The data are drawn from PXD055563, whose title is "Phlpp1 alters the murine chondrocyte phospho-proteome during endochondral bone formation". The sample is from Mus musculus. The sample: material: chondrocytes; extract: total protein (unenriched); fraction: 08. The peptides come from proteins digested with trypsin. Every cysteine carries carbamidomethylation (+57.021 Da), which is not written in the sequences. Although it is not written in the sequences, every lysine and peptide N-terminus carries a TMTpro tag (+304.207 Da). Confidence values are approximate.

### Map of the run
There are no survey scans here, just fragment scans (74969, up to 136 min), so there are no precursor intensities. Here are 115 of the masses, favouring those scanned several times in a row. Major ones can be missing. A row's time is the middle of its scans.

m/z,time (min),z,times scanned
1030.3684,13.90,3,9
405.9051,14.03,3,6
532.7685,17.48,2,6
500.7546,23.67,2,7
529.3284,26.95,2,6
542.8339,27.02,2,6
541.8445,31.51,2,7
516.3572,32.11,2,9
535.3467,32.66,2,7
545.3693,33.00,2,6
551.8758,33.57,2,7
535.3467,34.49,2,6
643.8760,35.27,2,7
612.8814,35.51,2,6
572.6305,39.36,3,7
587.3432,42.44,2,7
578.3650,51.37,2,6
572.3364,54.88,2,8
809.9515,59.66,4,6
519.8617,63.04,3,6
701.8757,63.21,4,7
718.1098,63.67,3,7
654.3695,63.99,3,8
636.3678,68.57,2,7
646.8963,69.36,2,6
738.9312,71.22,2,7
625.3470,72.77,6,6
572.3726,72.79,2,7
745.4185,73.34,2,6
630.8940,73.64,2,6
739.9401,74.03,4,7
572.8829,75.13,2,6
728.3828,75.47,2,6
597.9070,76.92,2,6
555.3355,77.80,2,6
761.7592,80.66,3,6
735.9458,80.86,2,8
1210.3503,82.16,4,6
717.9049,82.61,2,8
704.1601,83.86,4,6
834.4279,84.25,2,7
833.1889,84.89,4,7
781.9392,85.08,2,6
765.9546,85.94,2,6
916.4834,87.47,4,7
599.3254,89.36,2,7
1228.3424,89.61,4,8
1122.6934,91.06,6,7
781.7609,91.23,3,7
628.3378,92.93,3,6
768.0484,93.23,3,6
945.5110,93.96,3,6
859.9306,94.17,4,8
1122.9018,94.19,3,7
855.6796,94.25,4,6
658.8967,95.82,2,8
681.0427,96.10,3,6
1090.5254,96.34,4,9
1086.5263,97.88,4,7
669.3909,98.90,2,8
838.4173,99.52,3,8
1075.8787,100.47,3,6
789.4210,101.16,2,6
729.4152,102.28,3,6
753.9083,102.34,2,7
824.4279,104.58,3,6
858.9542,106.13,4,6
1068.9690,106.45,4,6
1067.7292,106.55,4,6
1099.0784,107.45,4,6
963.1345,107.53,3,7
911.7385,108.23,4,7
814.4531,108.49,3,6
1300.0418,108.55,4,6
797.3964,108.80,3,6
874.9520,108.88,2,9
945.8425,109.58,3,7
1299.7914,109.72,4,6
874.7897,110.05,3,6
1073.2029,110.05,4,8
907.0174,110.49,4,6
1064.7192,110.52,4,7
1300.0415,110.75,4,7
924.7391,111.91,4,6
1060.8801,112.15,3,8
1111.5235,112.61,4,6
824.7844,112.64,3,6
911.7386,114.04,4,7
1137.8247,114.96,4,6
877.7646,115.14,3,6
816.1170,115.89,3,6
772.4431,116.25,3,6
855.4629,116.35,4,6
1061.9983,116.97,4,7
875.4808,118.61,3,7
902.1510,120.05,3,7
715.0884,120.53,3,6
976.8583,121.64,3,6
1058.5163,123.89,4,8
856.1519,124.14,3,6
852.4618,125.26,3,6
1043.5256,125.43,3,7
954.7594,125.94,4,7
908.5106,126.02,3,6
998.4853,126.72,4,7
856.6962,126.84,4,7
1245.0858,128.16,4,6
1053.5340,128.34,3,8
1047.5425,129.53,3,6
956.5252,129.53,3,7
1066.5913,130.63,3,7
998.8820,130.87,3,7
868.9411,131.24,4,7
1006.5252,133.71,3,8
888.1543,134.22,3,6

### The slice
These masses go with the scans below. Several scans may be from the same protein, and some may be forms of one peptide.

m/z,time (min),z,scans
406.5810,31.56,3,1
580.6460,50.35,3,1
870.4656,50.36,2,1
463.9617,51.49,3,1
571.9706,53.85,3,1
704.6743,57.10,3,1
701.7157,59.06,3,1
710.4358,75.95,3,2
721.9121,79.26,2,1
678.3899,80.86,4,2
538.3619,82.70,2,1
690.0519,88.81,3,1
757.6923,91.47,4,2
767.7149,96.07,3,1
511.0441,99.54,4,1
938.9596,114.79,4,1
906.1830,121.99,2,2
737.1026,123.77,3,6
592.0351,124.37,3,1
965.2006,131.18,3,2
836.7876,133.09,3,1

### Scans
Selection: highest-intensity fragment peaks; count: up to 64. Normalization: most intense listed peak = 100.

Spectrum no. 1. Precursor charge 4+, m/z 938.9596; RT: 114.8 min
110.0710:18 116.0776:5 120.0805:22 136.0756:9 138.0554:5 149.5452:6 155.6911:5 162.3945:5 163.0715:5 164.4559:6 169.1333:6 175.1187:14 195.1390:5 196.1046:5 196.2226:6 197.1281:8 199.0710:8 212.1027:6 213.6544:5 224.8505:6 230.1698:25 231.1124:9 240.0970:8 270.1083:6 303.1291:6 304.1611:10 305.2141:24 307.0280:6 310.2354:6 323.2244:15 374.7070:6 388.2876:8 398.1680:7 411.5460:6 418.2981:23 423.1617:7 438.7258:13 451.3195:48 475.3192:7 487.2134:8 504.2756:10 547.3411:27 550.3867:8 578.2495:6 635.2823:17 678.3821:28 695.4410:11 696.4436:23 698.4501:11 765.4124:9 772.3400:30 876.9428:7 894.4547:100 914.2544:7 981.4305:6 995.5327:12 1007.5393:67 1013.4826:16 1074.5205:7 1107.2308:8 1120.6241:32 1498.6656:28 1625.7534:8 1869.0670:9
Assigned peaks:
- y(1) +R, 175.12
- y(2) +E, 304.16
- y(5) +AME, 635.28
- y(6) +H, 772.34
- y(8) +LQ, 1013.48
- y(13), 1498.67
- b(1) +L, 418.30
- b(2) +E, 547.34
- b(3) +M, 678.38
- b(4) +S, 765.41
- b(5) +E, 894.45
- b(6) +L, 1007.54
- b(7) +L, 1120.62
- int SSQ, 303.13
- imm. H, 110.07
- imm. F, 120.08
- whole tag, 305.21
Possible sequences:
* LEMSELLLQQFSSQSSAAGGNEQLQHAMEER (90%)
From: Golgin subfamily A member 2 (Golga2, Q921M4)

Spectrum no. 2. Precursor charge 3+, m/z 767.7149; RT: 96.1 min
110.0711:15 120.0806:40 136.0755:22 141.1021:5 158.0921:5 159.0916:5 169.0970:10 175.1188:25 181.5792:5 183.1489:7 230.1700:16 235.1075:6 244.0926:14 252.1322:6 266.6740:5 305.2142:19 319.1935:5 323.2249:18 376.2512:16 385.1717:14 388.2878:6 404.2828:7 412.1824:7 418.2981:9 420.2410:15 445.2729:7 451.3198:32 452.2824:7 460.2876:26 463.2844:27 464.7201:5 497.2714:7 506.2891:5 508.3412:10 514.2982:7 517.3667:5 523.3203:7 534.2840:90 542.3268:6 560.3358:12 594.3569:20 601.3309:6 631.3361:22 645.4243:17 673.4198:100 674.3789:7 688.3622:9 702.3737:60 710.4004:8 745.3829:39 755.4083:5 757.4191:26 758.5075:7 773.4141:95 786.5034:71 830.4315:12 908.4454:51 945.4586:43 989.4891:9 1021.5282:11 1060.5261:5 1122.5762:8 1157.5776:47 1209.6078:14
Assigned peaks:
- y(1) +R, 175.12
- y(4) +PLE, 514.30
- y(5) +S, 601.33
- y(6) +S, 688.36
- y(7) +G, 745.38
- y(8) +Y, 908.45
- y(9) +L, 1021.53
- y(10) +T, 1122.58
- y(11) +S, 1209.61
- b(1) +D, 420.24
- b(2) +N, 534.28
- b(3) +P, 631.34
- b(4) +A, 702.37
- b(5) +Q, 830.43
- b(6) +D, 945.46
- y(1)-NH3, 158.09
- y(4)-NH3, 497.27
- a(2), 506.29
- a(4), 674.38
- int PAQD, 412.18
- imm. F, 120.08
- imm. Y, 136.08
- whole tag, 305.21
Possible sequences:
* DNPAQDFSTLYGSSPLER (99%)
From: Mediator of RNA polymerase II transcription subunit 1 (Med1, Q925J9)

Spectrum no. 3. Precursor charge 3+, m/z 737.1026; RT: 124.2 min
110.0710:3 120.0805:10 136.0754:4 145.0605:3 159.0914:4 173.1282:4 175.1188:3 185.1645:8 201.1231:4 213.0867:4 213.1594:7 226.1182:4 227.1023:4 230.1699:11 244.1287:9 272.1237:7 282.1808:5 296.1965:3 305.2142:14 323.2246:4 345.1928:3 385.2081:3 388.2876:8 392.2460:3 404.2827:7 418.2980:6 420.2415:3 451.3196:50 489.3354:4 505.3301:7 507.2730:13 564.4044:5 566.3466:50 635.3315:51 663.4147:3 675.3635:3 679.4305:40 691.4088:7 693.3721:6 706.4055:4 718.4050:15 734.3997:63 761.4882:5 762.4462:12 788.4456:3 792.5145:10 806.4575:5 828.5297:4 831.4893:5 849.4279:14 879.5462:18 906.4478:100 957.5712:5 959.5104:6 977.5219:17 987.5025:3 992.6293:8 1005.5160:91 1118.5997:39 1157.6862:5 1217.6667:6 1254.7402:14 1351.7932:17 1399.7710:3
Assigned peaks:
- y(1) +K, 451.32
- y(2) +D, 566.35
- y(3) +L, 679.43
- y(4) +L, 792.51
- y(5) +S, 879.55
- y(6) +L, 992.63
- b(1) +S, 392.25
- b(2) +D, 507.27
- b(3) +Q, 635.33
- b(4) +V, 734.40
- b(5) +N[Deamidated], 849.43
- b(6) +G, 906.45
- b(7) +V, 1005.52
- b(8) +L, 1118.60
- b(9) +V, 1217.67
- b(7)-H2O, 987.50
- b(11)-H2O, 1399.77
- a(4), 706.41
- a(7), 977.52
- int LS-CO, 173.13
- int VL-CO, 185.16
- int LS, 201.12
- int VL, 213.16
- int VN[Deamidated]G, 272.12
- int N[Deamidated]GVL, 385.21
- whole tag, 305.21
Possible sequences:
* SDQVN[Deamidated]GVLVLSLLDK (99%)
From: Caveolae-associated protein 1 (Cavin1, O54724)

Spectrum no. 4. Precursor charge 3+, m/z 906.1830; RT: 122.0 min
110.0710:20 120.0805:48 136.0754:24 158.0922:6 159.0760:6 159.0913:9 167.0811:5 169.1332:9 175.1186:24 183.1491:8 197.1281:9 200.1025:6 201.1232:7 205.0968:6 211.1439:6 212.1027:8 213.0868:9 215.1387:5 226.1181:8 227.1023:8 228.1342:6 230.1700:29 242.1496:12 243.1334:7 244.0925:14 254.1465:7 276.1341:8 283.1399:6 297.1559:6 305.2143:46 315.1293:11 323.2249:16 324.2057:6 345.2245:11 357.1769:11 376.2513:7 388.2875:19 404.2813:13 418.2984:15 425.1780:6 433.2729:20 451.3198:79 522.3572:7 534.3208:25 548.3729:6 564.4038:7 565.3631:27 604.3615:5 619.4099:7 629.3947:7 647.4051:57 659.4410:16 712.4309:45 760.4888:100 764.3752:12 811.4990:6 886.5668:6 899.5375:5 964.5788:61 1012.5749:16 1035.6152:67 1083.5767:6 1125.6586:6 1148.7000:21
Assigned peaks:
- y(1) +K, 451.32
- y(2) +N, 565.36
- y(3) +F, 712.43
- y(4) +V, 811.50
- y(6) +NS, 1012.57
- y(7) +I, 1125.66
- b(1) +Q, 433.27
- b(2) +T, 534.32
- b(3) +L, 647.41
- b(4) +L, 760.49
- b(6) +FG, 964.58
- b(7) +A, 1035.62
- b(8) +L, 1148.70
- b(3)-H2O, 629.39
- a(3), 619.41
- int TL-H2O, 197.13
- int AQ, 200.10
- int FG, 205.10
- int TL, 215.14
- int IN, 228.13
- int LQ, 242.15
- int QD, 244.09
- int FGA, 276.13
- int QDA, 315.13
- int LQD, 357.18
- imm. F, 120.08
- whole tag, 305.21
Possible sequences:
* QTLLFGALQDAQINSVFNK picked at isotope +1 (99%)
From: U3 small nucleolar RNA-associated protein 25 homolog (Utp25, Q8BTT6)

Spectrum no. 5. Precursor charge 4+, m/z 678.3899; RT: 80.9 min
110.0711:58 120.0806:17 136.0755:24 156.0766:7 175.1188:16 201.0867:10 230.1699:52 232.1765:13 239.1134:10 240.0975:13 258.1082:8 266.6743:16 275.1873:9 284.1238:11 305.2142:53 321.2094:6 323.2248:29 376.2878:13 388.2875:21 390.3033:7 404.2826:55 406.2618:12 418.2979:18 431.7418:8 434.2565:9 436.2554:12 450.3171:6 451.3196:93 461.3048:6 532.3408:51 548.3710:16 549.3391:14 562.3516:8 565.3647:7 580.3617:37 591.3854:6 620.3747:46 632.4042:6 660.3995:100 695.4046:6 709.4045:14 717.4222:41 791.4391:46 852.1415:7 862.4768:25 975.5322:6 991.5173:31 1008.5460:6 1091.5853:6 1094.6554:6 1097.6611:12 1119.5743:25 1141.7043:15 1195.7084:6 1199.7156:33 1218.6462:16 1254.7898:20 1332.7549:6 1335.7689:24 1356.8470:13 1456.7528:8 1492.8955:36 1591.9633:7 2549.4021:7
Assigned peaks:
- y(1) +K, 451.32
- y(2) +E, 580.36
- y(3) +E, 709.40
- y(4) +K, 1141.70
- y(5) +L, 1254.79
- y(7) +HT, 1492.90
- y(8) +V, 1591.96
- b(1) +V, 404.28
- b(2) +Q, 532.34
- b(3) +Q, 660.40
- b(4) +M, 791.44
- b(5) +A, 862.48
- b(6) +E, 991.52
- b(7) +Q, 1119.57
- b(8) +V, 1218.65
- b(10) +HT, 1456.75
- y(2)-H2O, 562.35
- a(1), 376.29
- a(3), 632.40
- a(7), 1091.59
- int AE, 201.09
- int HT, 239.11
- int EQ-H2O, 240.10
- int EQ, 258.11
- imm. H, 110.07
- whole tag, 305.21
Possible sequences:
* VQQMAEQVHTLKEEK (99%)
From: Golgin subfamily A member 2 (Golga2, Q921M4)

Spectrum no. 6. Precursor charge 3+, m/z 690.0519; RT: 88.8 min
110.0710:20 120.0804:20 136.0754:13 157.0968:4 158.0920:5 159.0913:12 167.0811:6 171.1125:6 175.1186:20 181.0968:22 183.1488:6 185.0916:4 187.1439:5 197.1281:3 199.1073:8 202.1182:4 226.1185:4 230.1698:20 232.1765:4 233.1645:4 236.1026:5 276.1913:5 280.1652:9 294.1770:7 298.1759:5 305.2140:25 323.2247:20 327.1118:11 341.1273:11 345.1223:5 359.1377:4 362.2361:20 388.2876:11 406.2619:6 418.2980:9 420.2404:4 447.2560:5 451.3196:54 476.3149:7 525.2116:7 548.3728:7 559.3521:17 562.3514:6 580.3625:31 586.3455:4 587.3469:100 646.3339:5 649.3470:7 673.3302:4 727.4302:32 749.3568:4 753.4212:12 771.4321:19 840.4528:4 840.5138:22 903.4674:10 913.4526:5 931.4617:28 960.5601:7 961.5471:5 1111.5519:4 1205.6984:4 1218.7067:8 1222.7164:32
Assigned peaks:
- y(1) +K, 451.32
- y(2) +E, 580.36
- y(3) +F, 727.43
- y(4) +L, 840.51
- b(1) +G, 362.24
- b(3) +PQ, 587.35
- b(5) +PS, 771.43
- b(6) +C, 931.46
- y(2)-H2O, 562.35
- b(5)-H2O, 753.42
- b(6)-H2O, 913.45
- b(8)-H2O, 1111.55
- a(3), 559.35
- a(6), 903.47
- int PS-CO, 157.10
- int PS-H2O, 167.08
- int PT-CO, 171.11
- int PT-H2O, 181.10
- int PS, 185.09
- int PT, 199.11
- int PQ, 226.12
- int PTV-H2O, 280.17
- int PTV, 298.18
- int PSC-H2O, 327.11
- int CPT-H2O, 341.13
- int PSC, 345.12
- int CPT, 359.14
- imm. F, 120.08
- whole tag, 305.21
Possible sequences:
* GPQPSCPTVLFEK (99%)
From: Microtubule-associated protein 1S (Map1s, Q8C052)

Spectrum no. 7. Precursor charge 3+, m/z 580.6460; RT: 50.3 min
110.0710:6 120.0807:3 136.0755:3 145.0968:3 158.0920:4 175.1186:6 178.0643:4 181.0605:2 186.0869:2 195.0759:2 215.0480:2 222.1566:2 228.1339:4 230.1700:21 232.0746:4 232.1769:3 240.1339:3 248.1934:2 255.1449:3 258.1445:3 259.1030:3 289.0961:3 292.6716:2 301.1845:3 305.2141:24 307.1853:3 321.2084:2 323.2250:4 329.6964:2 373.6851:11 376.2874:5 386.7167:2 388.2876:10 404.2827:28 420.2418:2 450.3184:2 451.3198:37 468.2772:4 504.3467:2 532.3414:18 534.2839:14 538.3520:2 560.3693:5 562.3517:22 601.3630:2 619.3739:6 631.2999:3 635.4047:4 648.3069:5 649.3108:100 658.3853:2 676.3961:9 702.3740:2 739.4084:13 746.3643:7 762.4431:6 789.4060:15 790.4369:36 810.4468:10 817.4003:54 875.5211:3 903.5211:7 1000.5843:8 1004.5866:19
Assigned peaks:
- y(1) +K, 451.32
- y(3) +CQ, 739.41
- y(4) +A, 810.45
- b(3) +GGD, 534.28
- b(4) +D, 649.31
- b(5) +P, 746.36
- b(6) +A, 817.40
- y(2)-NH3, 562.35
- b(4)-H2O, 631.30
- a(6), 789.41
- int AC, 232.07
- int CQ, 289.10
- whole tag, 305.21
Possible sequences:
* GGDDPAIACQK (99%)
From: N(4)-(beta-N-acetylglucosaminyl)-L-asparaginase (Aga, Q64191)

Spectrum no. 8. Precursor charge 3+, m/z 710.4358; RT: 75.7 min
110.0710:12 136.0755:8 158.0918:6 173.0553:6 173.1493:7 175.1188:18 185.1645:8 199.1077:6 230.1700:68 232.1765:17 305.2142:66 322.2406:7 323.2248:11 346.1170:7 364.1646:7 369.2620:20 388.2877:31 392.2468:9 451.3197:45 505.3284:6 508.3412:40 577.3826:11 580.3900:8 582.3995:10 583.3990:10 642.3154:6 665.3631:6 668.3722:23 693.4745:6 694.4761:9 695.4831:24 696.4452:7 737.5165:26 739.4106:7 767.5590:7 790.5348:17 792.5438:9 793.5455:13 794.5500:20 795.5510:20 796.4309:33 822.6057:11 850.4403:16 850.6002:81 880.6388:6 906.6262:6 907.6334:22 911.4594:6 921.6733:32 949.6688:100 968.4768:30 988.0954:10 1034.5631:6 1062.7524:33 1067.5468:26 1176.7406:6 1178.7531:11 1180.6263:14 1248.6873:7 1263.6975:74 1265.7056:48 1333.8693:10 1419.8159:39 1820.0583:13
Assigned peaks:
- y(1) +K, 451.32
- y(2) +G, 508.34
- y(3) +C, 668.37
- y(4) +A, 739.41
- y(5) +G, 796.43
- y(6) +D, 911.46
- y(7) +G, 968.48
- y(8) +V, 1067.55
- y(9) +I, 1180.63
- b(1) +K, 737.52
- b(1)++, 369.26
- b(2) +L, 850.60
- b(3) +V, 949.67
- b(4) +I, 1062.75
- b(7) +VGD, 1333.87
- a(2), 822.61
- a(3), 921.67
- int GD, 173.06
- int GACG, 346.12
- whole tag, 305.21
Possible sequences:
* KLVIVGDGACGK (99%)
From: Transforming protein RhoA (Rhoa, Q9QUI0) (or a close relative)

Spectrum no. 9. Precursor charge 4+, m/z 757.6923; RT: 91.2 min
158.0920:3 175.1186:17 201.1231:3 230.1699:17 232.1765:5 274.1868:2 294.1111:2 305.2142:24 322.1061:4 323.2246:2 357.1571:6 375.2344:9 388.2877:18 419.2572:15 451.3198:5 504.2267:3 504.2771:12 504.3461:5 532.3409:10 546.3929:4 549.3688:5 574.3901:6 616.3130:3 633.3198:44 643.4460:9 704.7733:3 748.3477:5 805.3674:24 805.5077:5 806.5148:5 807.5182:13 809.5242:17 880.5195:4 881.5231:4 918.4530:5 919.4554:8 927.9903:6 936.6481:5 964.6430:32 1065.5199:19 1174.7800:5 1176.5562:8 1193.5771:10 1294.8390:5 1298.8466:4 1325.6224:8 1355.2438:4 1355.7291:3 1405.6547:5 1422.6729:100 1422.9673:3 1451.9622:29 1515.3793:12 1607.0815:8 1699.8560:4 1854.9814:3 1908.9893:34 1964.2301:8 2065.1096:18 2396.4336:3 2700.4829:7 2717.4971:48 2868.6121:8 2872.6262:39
Assigned peaks:
- y(1) +R, 175.12
- y(2) +V, 274.19
- y(3) +T, 375.23
- y(4) +E, 504.28
- y(5) +E, 633.32
- y(6) +D, 748.35
- y(7) +G, 805.37
- y(8) +L, 918.45
- y(9) +F, 1065.52
- y(10) +Q, 1193.58
- b(1) +N, 419.26
- b(2) +L, 532.34
- b(3) +K, 964.64
- b(5) +PI, 1174.78
- b(6) +K, 1607.08
- y(1)-NH3, 158.09
- y(10)-NH3, 1176.56
- a(2), 504.35
- a(3), 936.65
- int PMQ, 357.16
- int PMQF, 504.23
- int LKP, 643.45
- whole tag, 305.21
Possible sequences:
* NLKPIKPMQFLGDEETVR (99%)
From: Phosphoglycerate mutase 1 (Pgam1, Q9DBJ1)

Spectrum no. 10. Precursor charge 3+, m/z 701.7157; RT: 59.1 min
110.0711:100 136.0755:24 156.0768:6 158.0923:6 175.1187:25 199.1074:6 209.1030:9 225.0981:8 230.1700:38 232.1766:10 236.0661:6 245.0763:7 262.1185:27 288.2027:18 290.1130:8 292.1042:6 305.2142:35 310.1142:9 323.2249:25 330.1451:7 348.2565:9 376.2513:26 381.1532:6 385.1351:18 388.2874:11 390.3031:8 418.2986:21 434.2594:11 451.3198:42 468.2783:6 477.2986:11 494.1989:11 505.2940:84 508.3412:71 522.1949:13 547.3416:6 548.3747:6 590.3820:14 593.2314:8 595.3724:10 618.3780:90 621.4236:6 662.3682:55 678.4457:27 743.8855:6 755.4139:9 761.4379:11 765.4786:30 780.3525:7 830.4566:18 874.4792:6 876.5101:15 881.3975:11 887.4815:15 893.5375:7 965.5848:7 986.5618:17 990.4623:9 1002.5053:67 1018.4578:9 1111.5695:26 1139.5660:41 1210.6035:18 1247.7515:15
Assigned peaks:
- y(1) +K, 451.32
- y(2) +G, 508.34
- y(3) +L, 621.42
- y(4) +G, 678.45
- y(5) +S, 765.48
- y(6) +Q, 893.54
- b(1) +A, 376.25
- b(2) +E, 505.29
- b(3) +L, 618.38
- b(5) +PN[Deamidated], 830.46
- b(6) +G, 887.48
- b(7) +D, 1002.51
- b(8) +H, 1139.57
- b(9) +A, 1210.60
- y(6)-NH3, 876.51
- a(1), 348.26
- a(2), 477.30
- a(3), 590.38
- a(8), 1111.57
- int HA, 209.10
- int GDH, 310.11
- int GDHA, 381.15
- int PN[Deamidated]GD, 385.14
- int PN[Deamidated]GDH, 522.19
- int PN[Deamidated]GDHA, 593.23
- imm. H, 110.07
- whole tag, 305.21
Possible sequences:
* AELPN[Deamidated]GDHAQSGLGK (95%)
From: Brefeldin A-inhibited guanine nucleotide-exchange protein 2 (Arfgef2, A2A5R2)

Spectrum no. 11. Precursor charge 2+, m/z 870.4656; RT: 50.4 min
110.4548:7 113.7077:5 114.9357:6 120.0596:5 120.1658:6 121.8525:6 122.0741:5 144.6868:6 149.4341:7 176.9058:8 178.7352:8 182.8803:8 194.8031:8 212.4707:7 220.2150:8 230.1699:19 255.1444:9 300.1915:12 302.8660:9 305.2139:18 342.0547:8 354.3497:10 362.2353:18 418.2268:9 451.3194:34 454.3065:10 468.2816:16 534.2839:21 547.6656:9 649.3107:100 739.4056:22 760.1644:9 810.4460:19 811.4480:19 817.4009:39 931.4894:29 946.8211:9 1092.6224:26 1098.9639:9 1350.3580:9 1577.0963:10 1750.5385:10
Same neutral mass as scan 7, at another charge and at about the same time. Shared peaks include scan 7's b(3), b(4), b(6), y(1), y(3) and y(4).
Assigned peaks:
- y(1) +K, 451.32
- y(3) +CQ, 739.41
- y(4) +A, 810.45
- b(1) +G, 362.24
- b(3) +GD, 534.28
- b(4) +D, 649.31
- b(6) +PA, 817.40
- whole tag, 305.21
- y(4) M+1, 811.45
Possible sequences:
* GGDDPAIACQK (99%)
From: N(4)-(beta-N-acetylglucosaminyl)-L-asparaginase (Aga, Q64191)

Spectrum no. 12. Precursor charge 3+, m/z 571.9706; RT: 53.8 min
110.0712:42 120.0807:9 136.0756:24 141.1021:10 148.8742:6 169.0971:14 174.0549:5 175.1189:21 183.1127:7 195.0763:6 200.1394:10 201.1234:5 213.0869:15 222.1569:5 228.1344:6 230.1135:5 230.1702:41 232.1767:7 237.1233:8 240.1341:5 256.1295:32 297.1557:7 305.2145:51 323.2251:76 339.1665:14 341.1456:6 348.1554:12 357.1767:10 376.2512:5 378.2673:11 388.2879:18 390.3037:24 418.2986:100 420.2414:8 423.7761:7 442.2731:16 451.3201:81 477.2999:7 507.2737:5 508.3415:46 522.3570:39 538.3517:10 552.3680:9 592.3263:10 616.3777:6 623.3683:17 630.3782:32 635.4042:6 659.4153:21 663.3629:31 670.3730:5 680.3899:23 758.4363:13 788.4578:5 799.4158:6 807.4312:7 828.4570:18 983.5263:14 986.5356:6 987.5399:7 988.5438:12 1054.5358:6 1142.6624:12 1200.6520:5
Assigned peaks:
- y(1) +K, 451.32
- y(2) +G, 508.34
- y(3) +D, 623.37
- y(4) +G, 680.39
- b(1) +L, 418.30
- b(3) +PD, 630.38
- b(4) +Q, 758.44
- y(4)-NH3, 663.36
- a(1), 390.30
- int PDQ, 341.15
- whole tag, 305.21
Possible sequences:
* LPDQEM[Oxidation]GDGK (99%)
From: Brefeldin A-inhibited guanine nucleotide-exchange protein 2 (Arfgef2, A2A5R2)

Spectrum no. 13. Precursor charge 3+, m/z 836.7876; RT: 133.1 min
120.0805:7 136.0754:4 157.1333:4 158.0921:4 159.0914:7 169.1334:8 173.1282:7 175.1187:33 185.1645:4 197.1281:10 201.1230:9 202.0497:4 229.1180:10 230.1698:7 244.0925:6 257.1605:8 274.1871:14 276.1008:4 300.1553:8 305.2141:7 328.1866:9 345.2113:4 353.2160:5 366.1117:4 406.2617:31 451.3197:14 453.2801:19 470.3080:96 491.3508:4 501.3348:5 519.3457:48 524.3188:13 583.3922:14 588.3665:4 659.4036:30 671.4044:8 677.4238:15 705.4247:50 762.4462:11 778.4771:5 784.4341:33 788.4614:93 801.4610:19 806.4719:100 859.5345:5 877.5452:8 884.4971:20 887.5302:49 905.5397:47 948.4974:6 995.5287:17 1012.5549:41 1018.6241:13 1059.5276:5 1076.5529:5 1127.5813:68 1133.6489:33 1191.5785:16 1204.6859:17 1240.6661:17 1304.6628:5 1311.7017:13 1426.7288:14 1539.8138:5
Assigned peaks:
- y(1) +R, 175.12
- y(2) +V, 274.19
- y(4) +PV, 470.31
- y(5) +L, 583.39
- y(6) +W[Dioxidation], 801.46
- y(7) +M[Oxidation], 948.50
- y(8) +Q, 1076.55
- y(9) +D, 1191.58
- y(10) +I, 1304.66
- b(1) +T, 406.26
- b(2) +L, 519.35
- b(3) +W, 705.42
- b(4) +T, 806.47
- b(5) +V, 905.54
- b(6) +L, 1018.62
- b(7) +D, 1133.65
- b(8) +A, 1204.69
- y(1)-NH3, 158.09
- y(2)-NH3, 257.16
- y(4)-NH3, 453.28
- y(6)-NH3, 784.43
- y(7)-CH4SO, 884.50
- y(8)-CH4SO, 1012.55
- y(8)-NH3, 1059.53
- y(9)-CH4SO, 1127.58
- y(10)-CH4SO, 1240.67
- y(11)-CH4SO, 1311.70
- y(12)-CH4SO, 1426.73
- y(13)-CH4SO, 1539.81
- b(2)-H2O, 501.33
- b(4)-H2O, 788.46
- b(5)-H2O, 887.53
- a(2), 491.35
- a(3), 677.42
- a(4), 778.48
- a(5), 877.55
- int PV-CO, 169.13
- int TV-CO, 173.13
- int PV, 197.13
- int TV, 201.12
- int LD, 229.12
- int DQ, 244.09
- int QM[Oxidation], 276.10
- int LDA, 300.16
- int VLD, 328.19
- int M[Oxidation]W[Dioxidation], 366.11
- imm. W, 159.09
- whole tag, 305.21
Possible sequences:
* TLWTVLDAIDQM[Oxidation]W[Dioxidation]LPVVR (90%)
From: Phosphoglycerate mutase 1 (Pgam1, Q9DBJ1)

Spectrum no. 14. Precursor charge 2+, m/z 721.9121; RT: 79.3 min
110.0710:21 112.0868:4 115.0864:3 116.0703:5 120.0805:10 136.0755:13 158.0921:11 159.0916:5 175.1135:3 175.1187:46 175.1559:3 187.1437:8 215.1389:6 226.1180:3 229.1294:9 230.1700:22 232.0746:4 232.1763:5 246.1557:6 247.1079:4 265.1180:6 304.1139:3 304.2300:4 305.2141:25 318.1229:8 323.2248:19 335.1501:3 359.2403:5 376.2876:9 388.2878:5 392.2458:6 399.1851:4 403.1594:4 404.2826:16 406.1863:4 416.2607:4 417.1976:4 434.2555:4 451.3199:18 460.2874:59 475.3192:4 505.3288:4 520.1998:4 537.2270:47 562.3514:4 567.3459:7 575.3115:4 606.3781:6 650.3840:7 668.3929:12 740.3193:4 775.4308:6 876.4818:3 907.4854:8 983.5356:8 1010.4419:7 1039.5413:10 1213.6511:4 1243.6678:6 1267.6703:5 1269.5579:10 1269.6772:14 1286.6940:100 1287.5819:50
Assigned peaks:
- y(1) +R, 175.12
- y(2) +A, 246.16
- y(3) +I, 359.24
- y(4) +T, 460.29
- y(5) +D, 575.31
- y(7) +LS, 775.43
- y(8) +T, 876.48
- y(9) +Y, 1039.54
- b(1) +V, 404.28
- b(2) +Y, 567.35
- b(3) +T, 668.39
- b(6) +LSD, 983.54
- y(1)-NH3, 158.09
- y(2)-NH3, 229.13
- b(3)-H2O, 650.38
- a(1), 376.29
- int SDT, 304.11
- int TLSD, 417.20
- imm. R-NH3, 112.09
- imm. Y, 136.08
- whole tag, 305.21
Possible sequences:
* VYTLSDTIAR (99%)
From: Probable leucine--tRNA ligase, mitochondrial (Lars2, Q8VDC0)

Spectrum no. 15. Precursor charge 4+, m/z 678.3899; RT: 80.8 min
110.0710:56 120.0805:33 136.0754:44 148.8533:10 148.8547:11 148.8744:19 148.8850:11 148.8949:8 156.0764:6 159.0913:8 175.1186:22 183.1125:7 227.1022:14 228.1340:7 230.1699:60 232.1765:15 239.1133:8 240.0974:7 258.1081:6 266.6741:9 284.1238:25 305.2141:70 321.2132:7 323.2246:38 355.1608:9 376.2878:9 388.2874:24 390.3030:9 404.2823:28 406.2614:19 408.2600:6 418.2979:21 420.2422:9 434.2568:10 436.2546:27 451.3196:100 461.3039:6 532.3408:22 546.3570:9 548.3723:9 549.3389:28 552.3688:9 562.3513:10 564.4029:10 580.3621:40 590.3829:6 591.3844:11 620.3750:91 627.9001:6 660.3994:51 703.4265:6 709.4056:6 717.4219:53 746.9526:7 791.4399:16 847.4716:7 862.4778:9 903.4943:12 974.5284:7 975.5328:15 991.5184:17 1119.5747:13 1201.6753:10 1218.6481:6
The same precursor as scan 5 and at about the same time. The peaks in common include scan 5's b(4), b(5), b(6), b(7), b(8), y(1), y(2) and y(3).
Assigned peaks:
- y(1) +K, 451.32
- y(2) +E, 580.36
- y(3) +E, 709.41
- y(5)++ +LK, 627.90
- y(7)++ +HT, 746.95
- b(1) +V, 404.28
- b(2) +Q, 532.34
- b(3) +Q, 660.40
- b(4) +M, 791.44
- b(5) +A, 862.48
- b(6) +E, 991.52
- b(7) +Q, 1119.57
- b(8) +V, 1218.65
- y(2)-H2O, 562.35
- a(1), 376.29
- imm. H, 110.07
- whole tag, 305.21
Possible sequences:
* VQQMAEQVHTLKEEK (99%)
From: Golgin subfamily A member 2 (Golga2, Q921M4)

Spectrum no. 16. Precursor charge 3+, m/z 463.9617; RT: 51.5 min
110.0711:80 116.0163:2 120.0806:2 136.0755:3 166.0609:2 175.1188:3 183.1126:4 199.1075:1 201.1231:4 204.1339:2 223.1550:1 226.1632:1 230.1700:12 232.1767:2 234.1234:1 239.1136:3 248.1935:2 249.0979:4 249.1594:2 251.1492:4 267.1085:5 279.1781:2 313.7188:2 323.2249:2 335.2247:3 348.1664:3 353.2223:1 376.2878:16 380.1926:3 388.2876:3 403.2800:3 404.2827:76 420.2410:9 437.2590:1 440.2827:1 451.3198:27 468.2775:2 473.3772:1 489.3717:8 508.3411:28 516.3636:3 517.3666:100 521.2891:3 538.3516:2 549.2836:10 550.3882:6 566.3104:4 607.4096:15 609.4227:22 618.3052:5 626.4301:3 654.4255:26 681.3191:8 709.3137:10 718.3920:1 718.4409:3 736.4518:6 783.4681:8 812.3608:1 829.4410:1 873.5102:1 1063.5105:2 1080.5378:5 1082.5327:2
Assigned peaks:
- y(1) +K, 451.32
- y(1)++, 226.16
- y(2) +G, 508.34
- y(3) +V, 607.41
- y(4) +E, 736.45
- y(5) +H, 873.51
- y(5)++, 437.26
- b(1) +V, 404.28
- b(2) +I, 517.37
- b(3) +H, 654.43
- b(4) +E, 783.47
- y(4)-H2O, 718.44
- a(1), 376.29
- a(2), 489.37
- a(3), 626.43
- int IH-CO, 223.16
- int HE-CO, 239.11
- int HE-H2O, 249.10
- int IH, 251.15
- int HE, 267.11
- int IHE, 380.19
- imm. H, 110.07
Possible sequences:
* VIHEVGK (99%)
From: Ataxin-10 (Atxn10, P28658)

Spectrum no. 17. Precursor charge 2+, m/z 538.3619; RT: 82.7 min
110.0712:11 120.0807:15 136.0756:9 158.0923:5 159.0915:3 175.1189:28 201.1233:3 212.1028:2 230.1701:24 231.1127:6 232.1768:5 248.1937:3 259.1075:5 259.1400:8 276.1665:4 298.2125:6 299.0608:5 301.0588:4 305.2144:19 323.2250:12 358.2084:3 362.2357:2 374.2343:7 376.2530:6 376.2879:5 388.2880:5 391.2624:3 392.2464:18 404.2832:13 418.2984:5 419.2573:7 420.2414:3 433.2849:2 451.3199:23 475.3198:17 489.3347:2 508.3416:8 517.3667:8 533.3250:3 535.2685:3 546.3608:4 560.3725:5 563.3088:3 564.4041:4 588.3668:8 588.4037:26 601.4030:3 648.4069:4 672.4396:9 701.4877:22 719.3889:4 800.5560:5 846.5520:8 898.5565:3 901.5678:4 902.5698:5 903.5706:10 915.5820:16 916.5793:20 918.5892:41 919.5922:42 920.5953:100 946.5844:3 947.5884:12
Assigned peaks:
- y(1) +R, 175.12
- y(2) +T, 276.17
- y(5) +LLV, 601.40
- y(6) +A, 672.44
- b(1) +V, 404.28
- b(2) +A, 475.32
- b(3) +L, 588.40
- b(4) +L, 701.49
- b(5) +V, 800.56
- y(1)-NH3, 158.09
- y(2)-NH3, 259.14
- y(3)-NH3, 358.21
- a(1), 376.29
- int ALL, 298.21
- whole tag, 305.21
Possible sequences:
* VALLVTR (98%)
From: 5-oxoprolinase (Oplah, Q8K010)

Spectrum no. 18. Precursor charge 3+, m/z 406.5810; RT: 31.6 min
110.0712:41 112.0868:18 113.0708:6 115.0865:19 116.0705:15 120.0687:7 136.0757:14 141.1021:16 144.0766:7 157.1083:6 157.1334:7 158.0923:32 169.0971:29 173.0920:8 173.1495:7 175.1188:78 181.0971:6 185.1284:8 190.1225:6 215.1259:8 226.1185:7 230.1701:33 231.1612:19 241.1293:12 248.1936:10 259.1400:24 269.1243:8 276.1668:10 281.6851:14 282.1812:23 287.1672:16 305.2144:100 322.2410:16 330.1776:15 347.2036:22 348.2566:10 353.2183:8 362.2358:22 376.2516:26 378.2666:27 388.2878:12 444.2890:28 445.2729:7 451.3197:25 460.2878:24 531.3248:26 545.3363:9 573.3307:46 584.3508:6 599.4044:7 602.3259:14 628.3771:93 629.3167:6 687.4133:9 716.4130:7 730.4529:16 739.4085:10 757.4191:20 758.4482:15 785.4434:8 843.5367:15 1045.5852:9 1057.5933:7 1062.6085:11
Assigned peaks:
- y(1) +R, 175.12
- y(2) +T, 276.17
- y(3) +A, 347.20
- y(4) +L, 460.29
- y(5) +A, 531.32
- y(6) +P, 628.38
- y(7) +E, 757.42
- b(1)++ +R, 231.16
- b(3) +EP, 687.41
- b(4) +A, 758.45
- y(1)-H2O, 157.11
- y(1)-NH3, 158.09
- y(2)-NH3, 259.14
- y(3)-NH3, 330.18
- y(7)-H2O, 739.41
- b(2)-NH3, 573.33
- b(2)-NH3++, 287.17
- a(4), 730.45
- int PAL, 282.18
- int PALA, 353.22
- imm. R-NH3, 112.09
- whole tag, 305.21
Possible sequences:
* REPALATR (99%)
From: Microtubule-associated protein 1S (Map1s, Q8C052)

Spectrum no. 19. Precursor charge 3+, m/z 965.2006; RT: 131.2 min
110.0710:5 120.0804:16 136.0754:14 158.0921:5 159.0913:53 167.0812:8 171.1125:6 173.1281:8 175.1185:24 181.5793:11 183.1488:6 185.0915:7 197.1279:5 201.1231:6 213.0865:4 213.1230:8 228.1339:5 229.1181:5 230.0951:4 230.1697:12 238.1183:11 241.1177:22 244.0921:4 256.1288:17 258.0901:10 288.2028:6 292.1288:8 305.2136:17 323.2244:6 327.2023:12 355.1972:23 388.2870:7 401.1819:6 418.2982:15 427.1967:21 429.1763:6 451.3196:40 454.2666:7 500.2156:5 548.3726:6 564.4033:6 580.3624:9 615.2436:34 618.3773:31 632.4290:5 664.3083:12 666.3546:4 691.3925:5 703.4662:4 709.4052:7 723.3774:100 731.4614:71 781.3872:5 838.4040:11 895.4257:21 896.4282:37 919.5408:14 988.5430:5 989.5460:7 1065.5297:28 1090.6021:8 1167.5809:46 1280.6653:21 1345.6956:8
Assigned peaks:
- y(1) +K, 451.32
- y(2) +E, 580.36
- y(3) +E, 709.41
- y(5) +PL, 919.54
- y(7) +GN, 1090.60
- b(1) +L, 418.30
- b(3) +AE, 618.38
- b(4) +L, 731.46
- b(6) +PC, 988.54
- b(9) +LED, 1345.70
- y(3)-H2O, 691.39
- a(4), 703.47
- int ELPC, 500.22
- int PCLED, 615.24
- imm. F, 120.08
- whole tag, 305.21
Possible sequences:
* LAELPCLEDLVFVGNPLEEK (99%)
From: Dynein axonemal light chain 1 (Dnal1, Q05A62)

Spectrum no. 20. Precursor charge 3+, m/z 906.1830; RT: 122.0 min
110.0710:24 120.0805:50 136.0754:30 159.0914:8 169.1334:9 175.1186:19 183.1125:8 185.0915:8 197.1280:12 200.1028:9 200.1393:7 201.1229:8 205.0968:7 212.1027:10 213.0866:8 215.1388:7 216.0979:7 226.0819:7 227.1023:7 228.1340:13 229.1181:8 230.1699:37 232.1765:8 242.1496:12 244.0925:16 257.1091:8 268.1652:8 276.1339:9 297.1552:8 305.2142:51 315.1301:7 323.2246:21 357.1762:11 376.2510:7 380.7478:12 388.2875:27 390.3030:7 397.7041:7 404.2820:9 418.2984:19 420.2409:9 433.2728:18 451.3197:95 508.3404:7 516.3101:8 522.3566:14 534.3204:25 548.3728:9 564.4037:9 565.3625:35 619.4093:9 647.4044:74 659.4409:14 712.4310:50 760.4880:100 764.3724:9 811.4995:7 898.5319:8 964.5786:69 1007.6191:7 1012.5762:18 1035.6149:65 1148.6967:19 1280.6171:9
Assigned peaks:
- y(1) +K, 451.32
- y(2) +N, 565.36
- y(3) +F, 712.43
- y(4) +V, 811.50
- y(5) +S, 898.53
- y(6) +N, 1012.58
- b(1) +Q, 433.27
- b(2) +T, 534.32
- b(3) +L, 647.40
- b(4) +L, 760.49
- b(6) +FG, 964.58
- b(7) +A, 1035.61
- b(8) +L, 1148.70
- b(2)-H2O, 516.31
- a(3), 619.41
- a(7), 1007.62
- int TL-H2O, 197.13
- int AQ, 200.10
- int IN-CO, 200.14
- int FG, 205.10
- int TL, 215.14
- int QD-CO, 216.10
- int IN, 228.13
- int LQ, 242.15
- int QD, 244.09
- int FGA, 276.13
- int QDA, 315.13
- int LQD, 357.18
- imm. F, 120.08
- whole tag, 305.21
Possible sequences:
* QTLLFGALQDAQINSVFNK picked at isotope +1 (99%)
From: U3 small nucleolar RNA-associated protein 25 homolog (Utp25, Q8BTT6)

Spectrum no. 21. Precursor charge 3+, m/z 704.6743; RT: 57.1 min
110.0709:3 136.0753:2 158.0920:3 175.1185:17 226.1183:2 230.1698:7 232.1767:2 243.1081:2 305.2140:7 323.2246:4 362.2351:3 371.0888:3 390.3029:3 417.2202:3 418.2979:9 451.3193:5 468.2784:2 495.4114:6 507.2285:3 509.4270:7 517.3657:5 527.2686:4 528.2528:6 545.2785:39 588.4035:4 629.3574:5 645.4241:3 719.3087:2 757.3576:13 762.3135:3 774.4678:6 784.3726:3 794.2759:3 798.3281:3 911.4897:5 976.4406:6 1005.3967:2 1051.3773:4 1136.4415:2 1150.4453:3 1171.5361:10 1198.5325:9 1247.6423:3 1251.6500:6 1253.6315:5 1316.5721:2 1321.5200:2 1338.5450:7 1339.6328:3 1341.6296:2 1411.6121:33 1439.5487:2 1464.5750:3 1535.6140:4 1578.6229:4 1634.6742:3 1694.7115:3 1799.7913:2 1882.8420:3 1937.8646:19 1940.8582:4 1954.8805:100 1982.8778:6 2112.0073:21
Assigned peaks:
- y(1) +R, 175.12
- y(4) +GGQ, 417.22
- y(5) +Q, 545.28
- y(7) +PD, 757.36
- y(12), 1316.57
- y(15)++ +AGE[Cation:Na], 798.33
- y(16) +V, 1694.71
- b(1) +L, 418.30
- b(2) +V, 517.37
- b(3) +A, 588.40
- b(4) +G, 645.42
- y(1)-NH3, 158.09
- y(5)-NH3, 528.25
- y(15)-NH3, 1578.62
- a(1), 390.30
- parent, 2112.01
- int QGG, 243.11
- whole tag, 305.21
Possible sequences:
* LVAGEMGQNEPDQGGQR with a sodium ion in place of a proton (+21.982 Da) (unlocalised) (90%)
From: 3-hydroxyacyl-CoA dehydrogenase type-2 (Hsd17b10, O08756)

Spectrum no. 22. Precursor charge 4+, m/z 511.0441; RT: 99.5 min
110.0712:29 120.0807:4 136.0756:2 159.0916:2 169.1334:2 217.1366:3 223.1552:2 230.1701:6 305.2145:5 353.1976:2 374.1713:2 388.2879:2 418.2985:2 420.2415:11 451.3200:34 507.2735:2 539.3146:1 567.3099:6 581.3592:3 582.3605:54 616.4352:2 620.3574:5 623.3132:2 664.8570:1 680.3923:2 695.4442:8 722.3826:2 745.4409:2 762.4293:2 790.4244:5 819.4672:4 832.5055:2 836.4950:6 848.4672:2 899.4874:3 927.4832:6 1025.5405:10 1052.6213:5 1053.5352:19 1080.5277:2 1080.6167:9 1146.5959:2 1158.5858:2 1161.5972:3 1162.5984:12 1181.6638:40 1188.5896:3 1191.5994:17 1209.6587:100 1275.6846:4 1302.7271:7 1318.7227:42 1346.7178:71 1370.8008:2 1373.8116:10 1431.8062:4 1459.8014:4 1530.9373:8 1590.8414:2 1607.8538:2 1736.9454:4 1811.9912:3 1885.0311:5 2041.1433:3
Assigned peaks:
- y(1) +K, 451.32
- y(2) +M, 582.36
- y(3) +I, 695.44
- y(4) +H, 832.51
- b(1) +D, 420.24
- b(2) +F, 567.31
- b(3) +L, 680.39
- b(4) +R, 836.50
- b(6) +PF, 1080.62
- b(7) +E, 1209.66
- b(8) +H, 1346.72
- b(9) +I, 1459.80
- b(10) +M, 1590.84
- b(4)-NH3, 819.47
- b(8)-H2O++, 664.86
- a(2), 539.31
- a(6), 1052.62
- a(7), 1181.66
- a(8), 1318.72
- a(9), 1431.81
- parent, 2041.14
- int PFE, 374.17
- imm. H, 110.07
- imm. F, 120.08
- whole tag, 305.21
Possible sequences:
* DFLRPFEHIMK (99%)
From: Brefeldin A-inhibited guanine nucleotide-exchange protein 2 (Arfgef2, A2A5R2) (or a close relative)

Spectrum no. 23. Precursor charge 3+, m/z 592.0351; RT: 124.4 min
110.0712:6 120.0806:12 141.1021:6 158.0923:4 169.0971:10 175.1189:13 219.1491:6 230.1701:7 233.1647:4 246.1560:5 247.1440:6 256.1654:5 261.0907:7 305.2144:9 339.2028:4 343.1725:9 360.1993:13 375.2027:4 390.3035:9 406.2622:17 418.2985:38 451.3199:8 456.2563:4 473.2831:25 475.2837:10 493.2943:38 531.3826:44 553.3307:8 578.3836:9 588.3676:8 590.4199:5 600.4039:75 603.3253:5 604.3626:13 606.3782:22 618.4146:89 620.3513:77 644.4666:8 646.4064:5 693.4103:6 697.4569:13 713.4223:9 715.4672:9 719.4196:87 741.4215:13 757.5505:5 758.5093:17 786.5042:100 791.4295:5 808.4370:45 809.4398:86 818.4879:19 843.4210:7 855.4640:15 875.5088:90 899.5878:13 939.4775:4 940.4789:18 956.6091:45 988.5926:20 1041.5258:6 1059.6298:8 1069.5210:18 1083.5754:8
Assigned peaks:
- y(1) +R, 175.12
- y(2) +A, 246.16
- y(3) +N, 360.20
- y(4) +L, 473.28
- y(5) +F, 620.35
- y(6) +V, 719.42
- y(7) +V, 818.49
- y(8) +G, 875.51
- y(9) +L, 988.59
- y(10) +A, 1059.63
- b(1) +L, 418.30
- b(2) +L, 531.38
- b(3) +S, 618.41
- b(4) +P, 715.47
- b(5) +A, 786.50
- b(6) +L, 899.59
- b(7) +G, 956.61
- y(1)-NH3, 158.09
- y(3)-NH3, 343.17
- y(4)-NH3, 456.26
- y(5)-NH3, 603.33
- b(3)-H2O, 600.40
- b(4)-H2O, 697.46
- a(1), 390.30
- a(3), 590.42
- a(5), 758.51
- int PA-CO, 141.10
- int PA, 169.10
- int VF-CO, 219.15
- int VF, 247.14
- int GVV, 256.17
- int PALG, 339.20
- int FLN, 375.20
- imm. F, 120.08
- whole tag, 305.21
Possible sequences:
* LLSPALGVVFLNAR (99%)
From: Microtubule-associated protein 1S (Map1s, Q8C052)

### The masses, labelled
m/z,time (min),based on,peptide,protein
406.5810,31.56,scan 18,REPALATR,Map1s
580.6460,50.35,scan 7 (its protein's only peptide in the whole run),GGDDPAIACQK,Aga (rests on one peptide)
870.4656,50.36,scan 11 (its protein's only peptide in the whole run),GGDDPAIACQK,Aga (rests on one peptide)
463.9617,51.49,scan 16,VIHEVGK,Atxn10
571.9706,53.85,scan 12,LPDQEM[Oxidation]GDGK,Arfgef2
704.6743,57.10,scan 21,LVAGEMGQNEPDQGGQR with a sodium ion in place of a proton (+21.982 Da); the site is not settled,Hsd17b10
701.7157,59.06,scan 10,AELPN[Deamidated]GDHAQSGLGK,Arfgef2
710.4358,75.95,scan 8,KLVIVGDGACGK,Rhoa (or a close relative)
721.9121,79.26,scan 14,VYTLSDTIAR,Lars2
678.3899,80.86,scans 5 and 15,VQQMAEQVHTLKEEK,Golga2
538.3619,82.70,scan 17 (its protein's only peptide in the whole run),VALLVTR,Oplah (rests on one peptide)
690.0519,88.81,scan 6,GPQPSCPTVLFEK,Map1s
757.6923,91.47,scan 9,NLKPIKPMQFLGDEETVR,Pgam1
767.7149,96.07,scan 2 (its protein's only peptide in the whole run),DNPAQDFSTLYGSSPLER,Med1 (rests on one peptide)
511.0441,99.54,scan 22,DFLRPFEHIMK,Arfgef2 (or a close relative)
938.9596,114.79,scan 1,LEMSELLLQQFSSQSSAAGGNEQLQHAMEER,Golga2
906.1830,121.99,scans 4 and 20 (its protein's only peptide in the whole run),QTLLFGALQDAQINSVFNK picked at isotope +1,Utp25 (rests on one peptide)
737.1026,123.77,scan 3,SDQVN[Deamidated]GVLVLSLLDK,Cavin1
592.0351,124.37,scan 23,LLSPALGVVFLNAR,Map1s
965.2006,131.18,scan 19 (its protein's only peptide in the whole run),LAELPCLEDLVFVGNPLEEK,Dnal1 (rests on one peptide)
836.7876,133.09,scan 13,TLWTVLDAIDQM[Oxidation]W[Dioxidation]LPVVR,Pgam1

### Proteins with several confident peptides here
- Scans 1, 5 and 15: 2 peptides of Golgin subfamily A member 2 (Golga2, Q921M4). These scans cover residues 342-372 and 411-425 of its 999 residues.
- Scans 6, 18 and 23: 3 peptides of Microtubule-associated protein 1S (Map1s, Q8C052). These scans cover residues 322-335, 368-380 and 492-499 of its 973 residues.
- Scans 9 and 13: 2 peptides of Phosphoglycerate mutase 1 (Pgam1, Q9DBJ1). These scans cover residues 66-83 and 223-240 of its 254 residues.
- Scans 10, 12 and 22: 3 peptides of Brefeldin A-inhibited guanine nucleotide-exchange protein 2 (Arfgef2, A2A5R2). These scans cover residues 248-262, 603-612 and 1189-1199 of its 1792 residues. 1 of the peptides could also come from a close relative.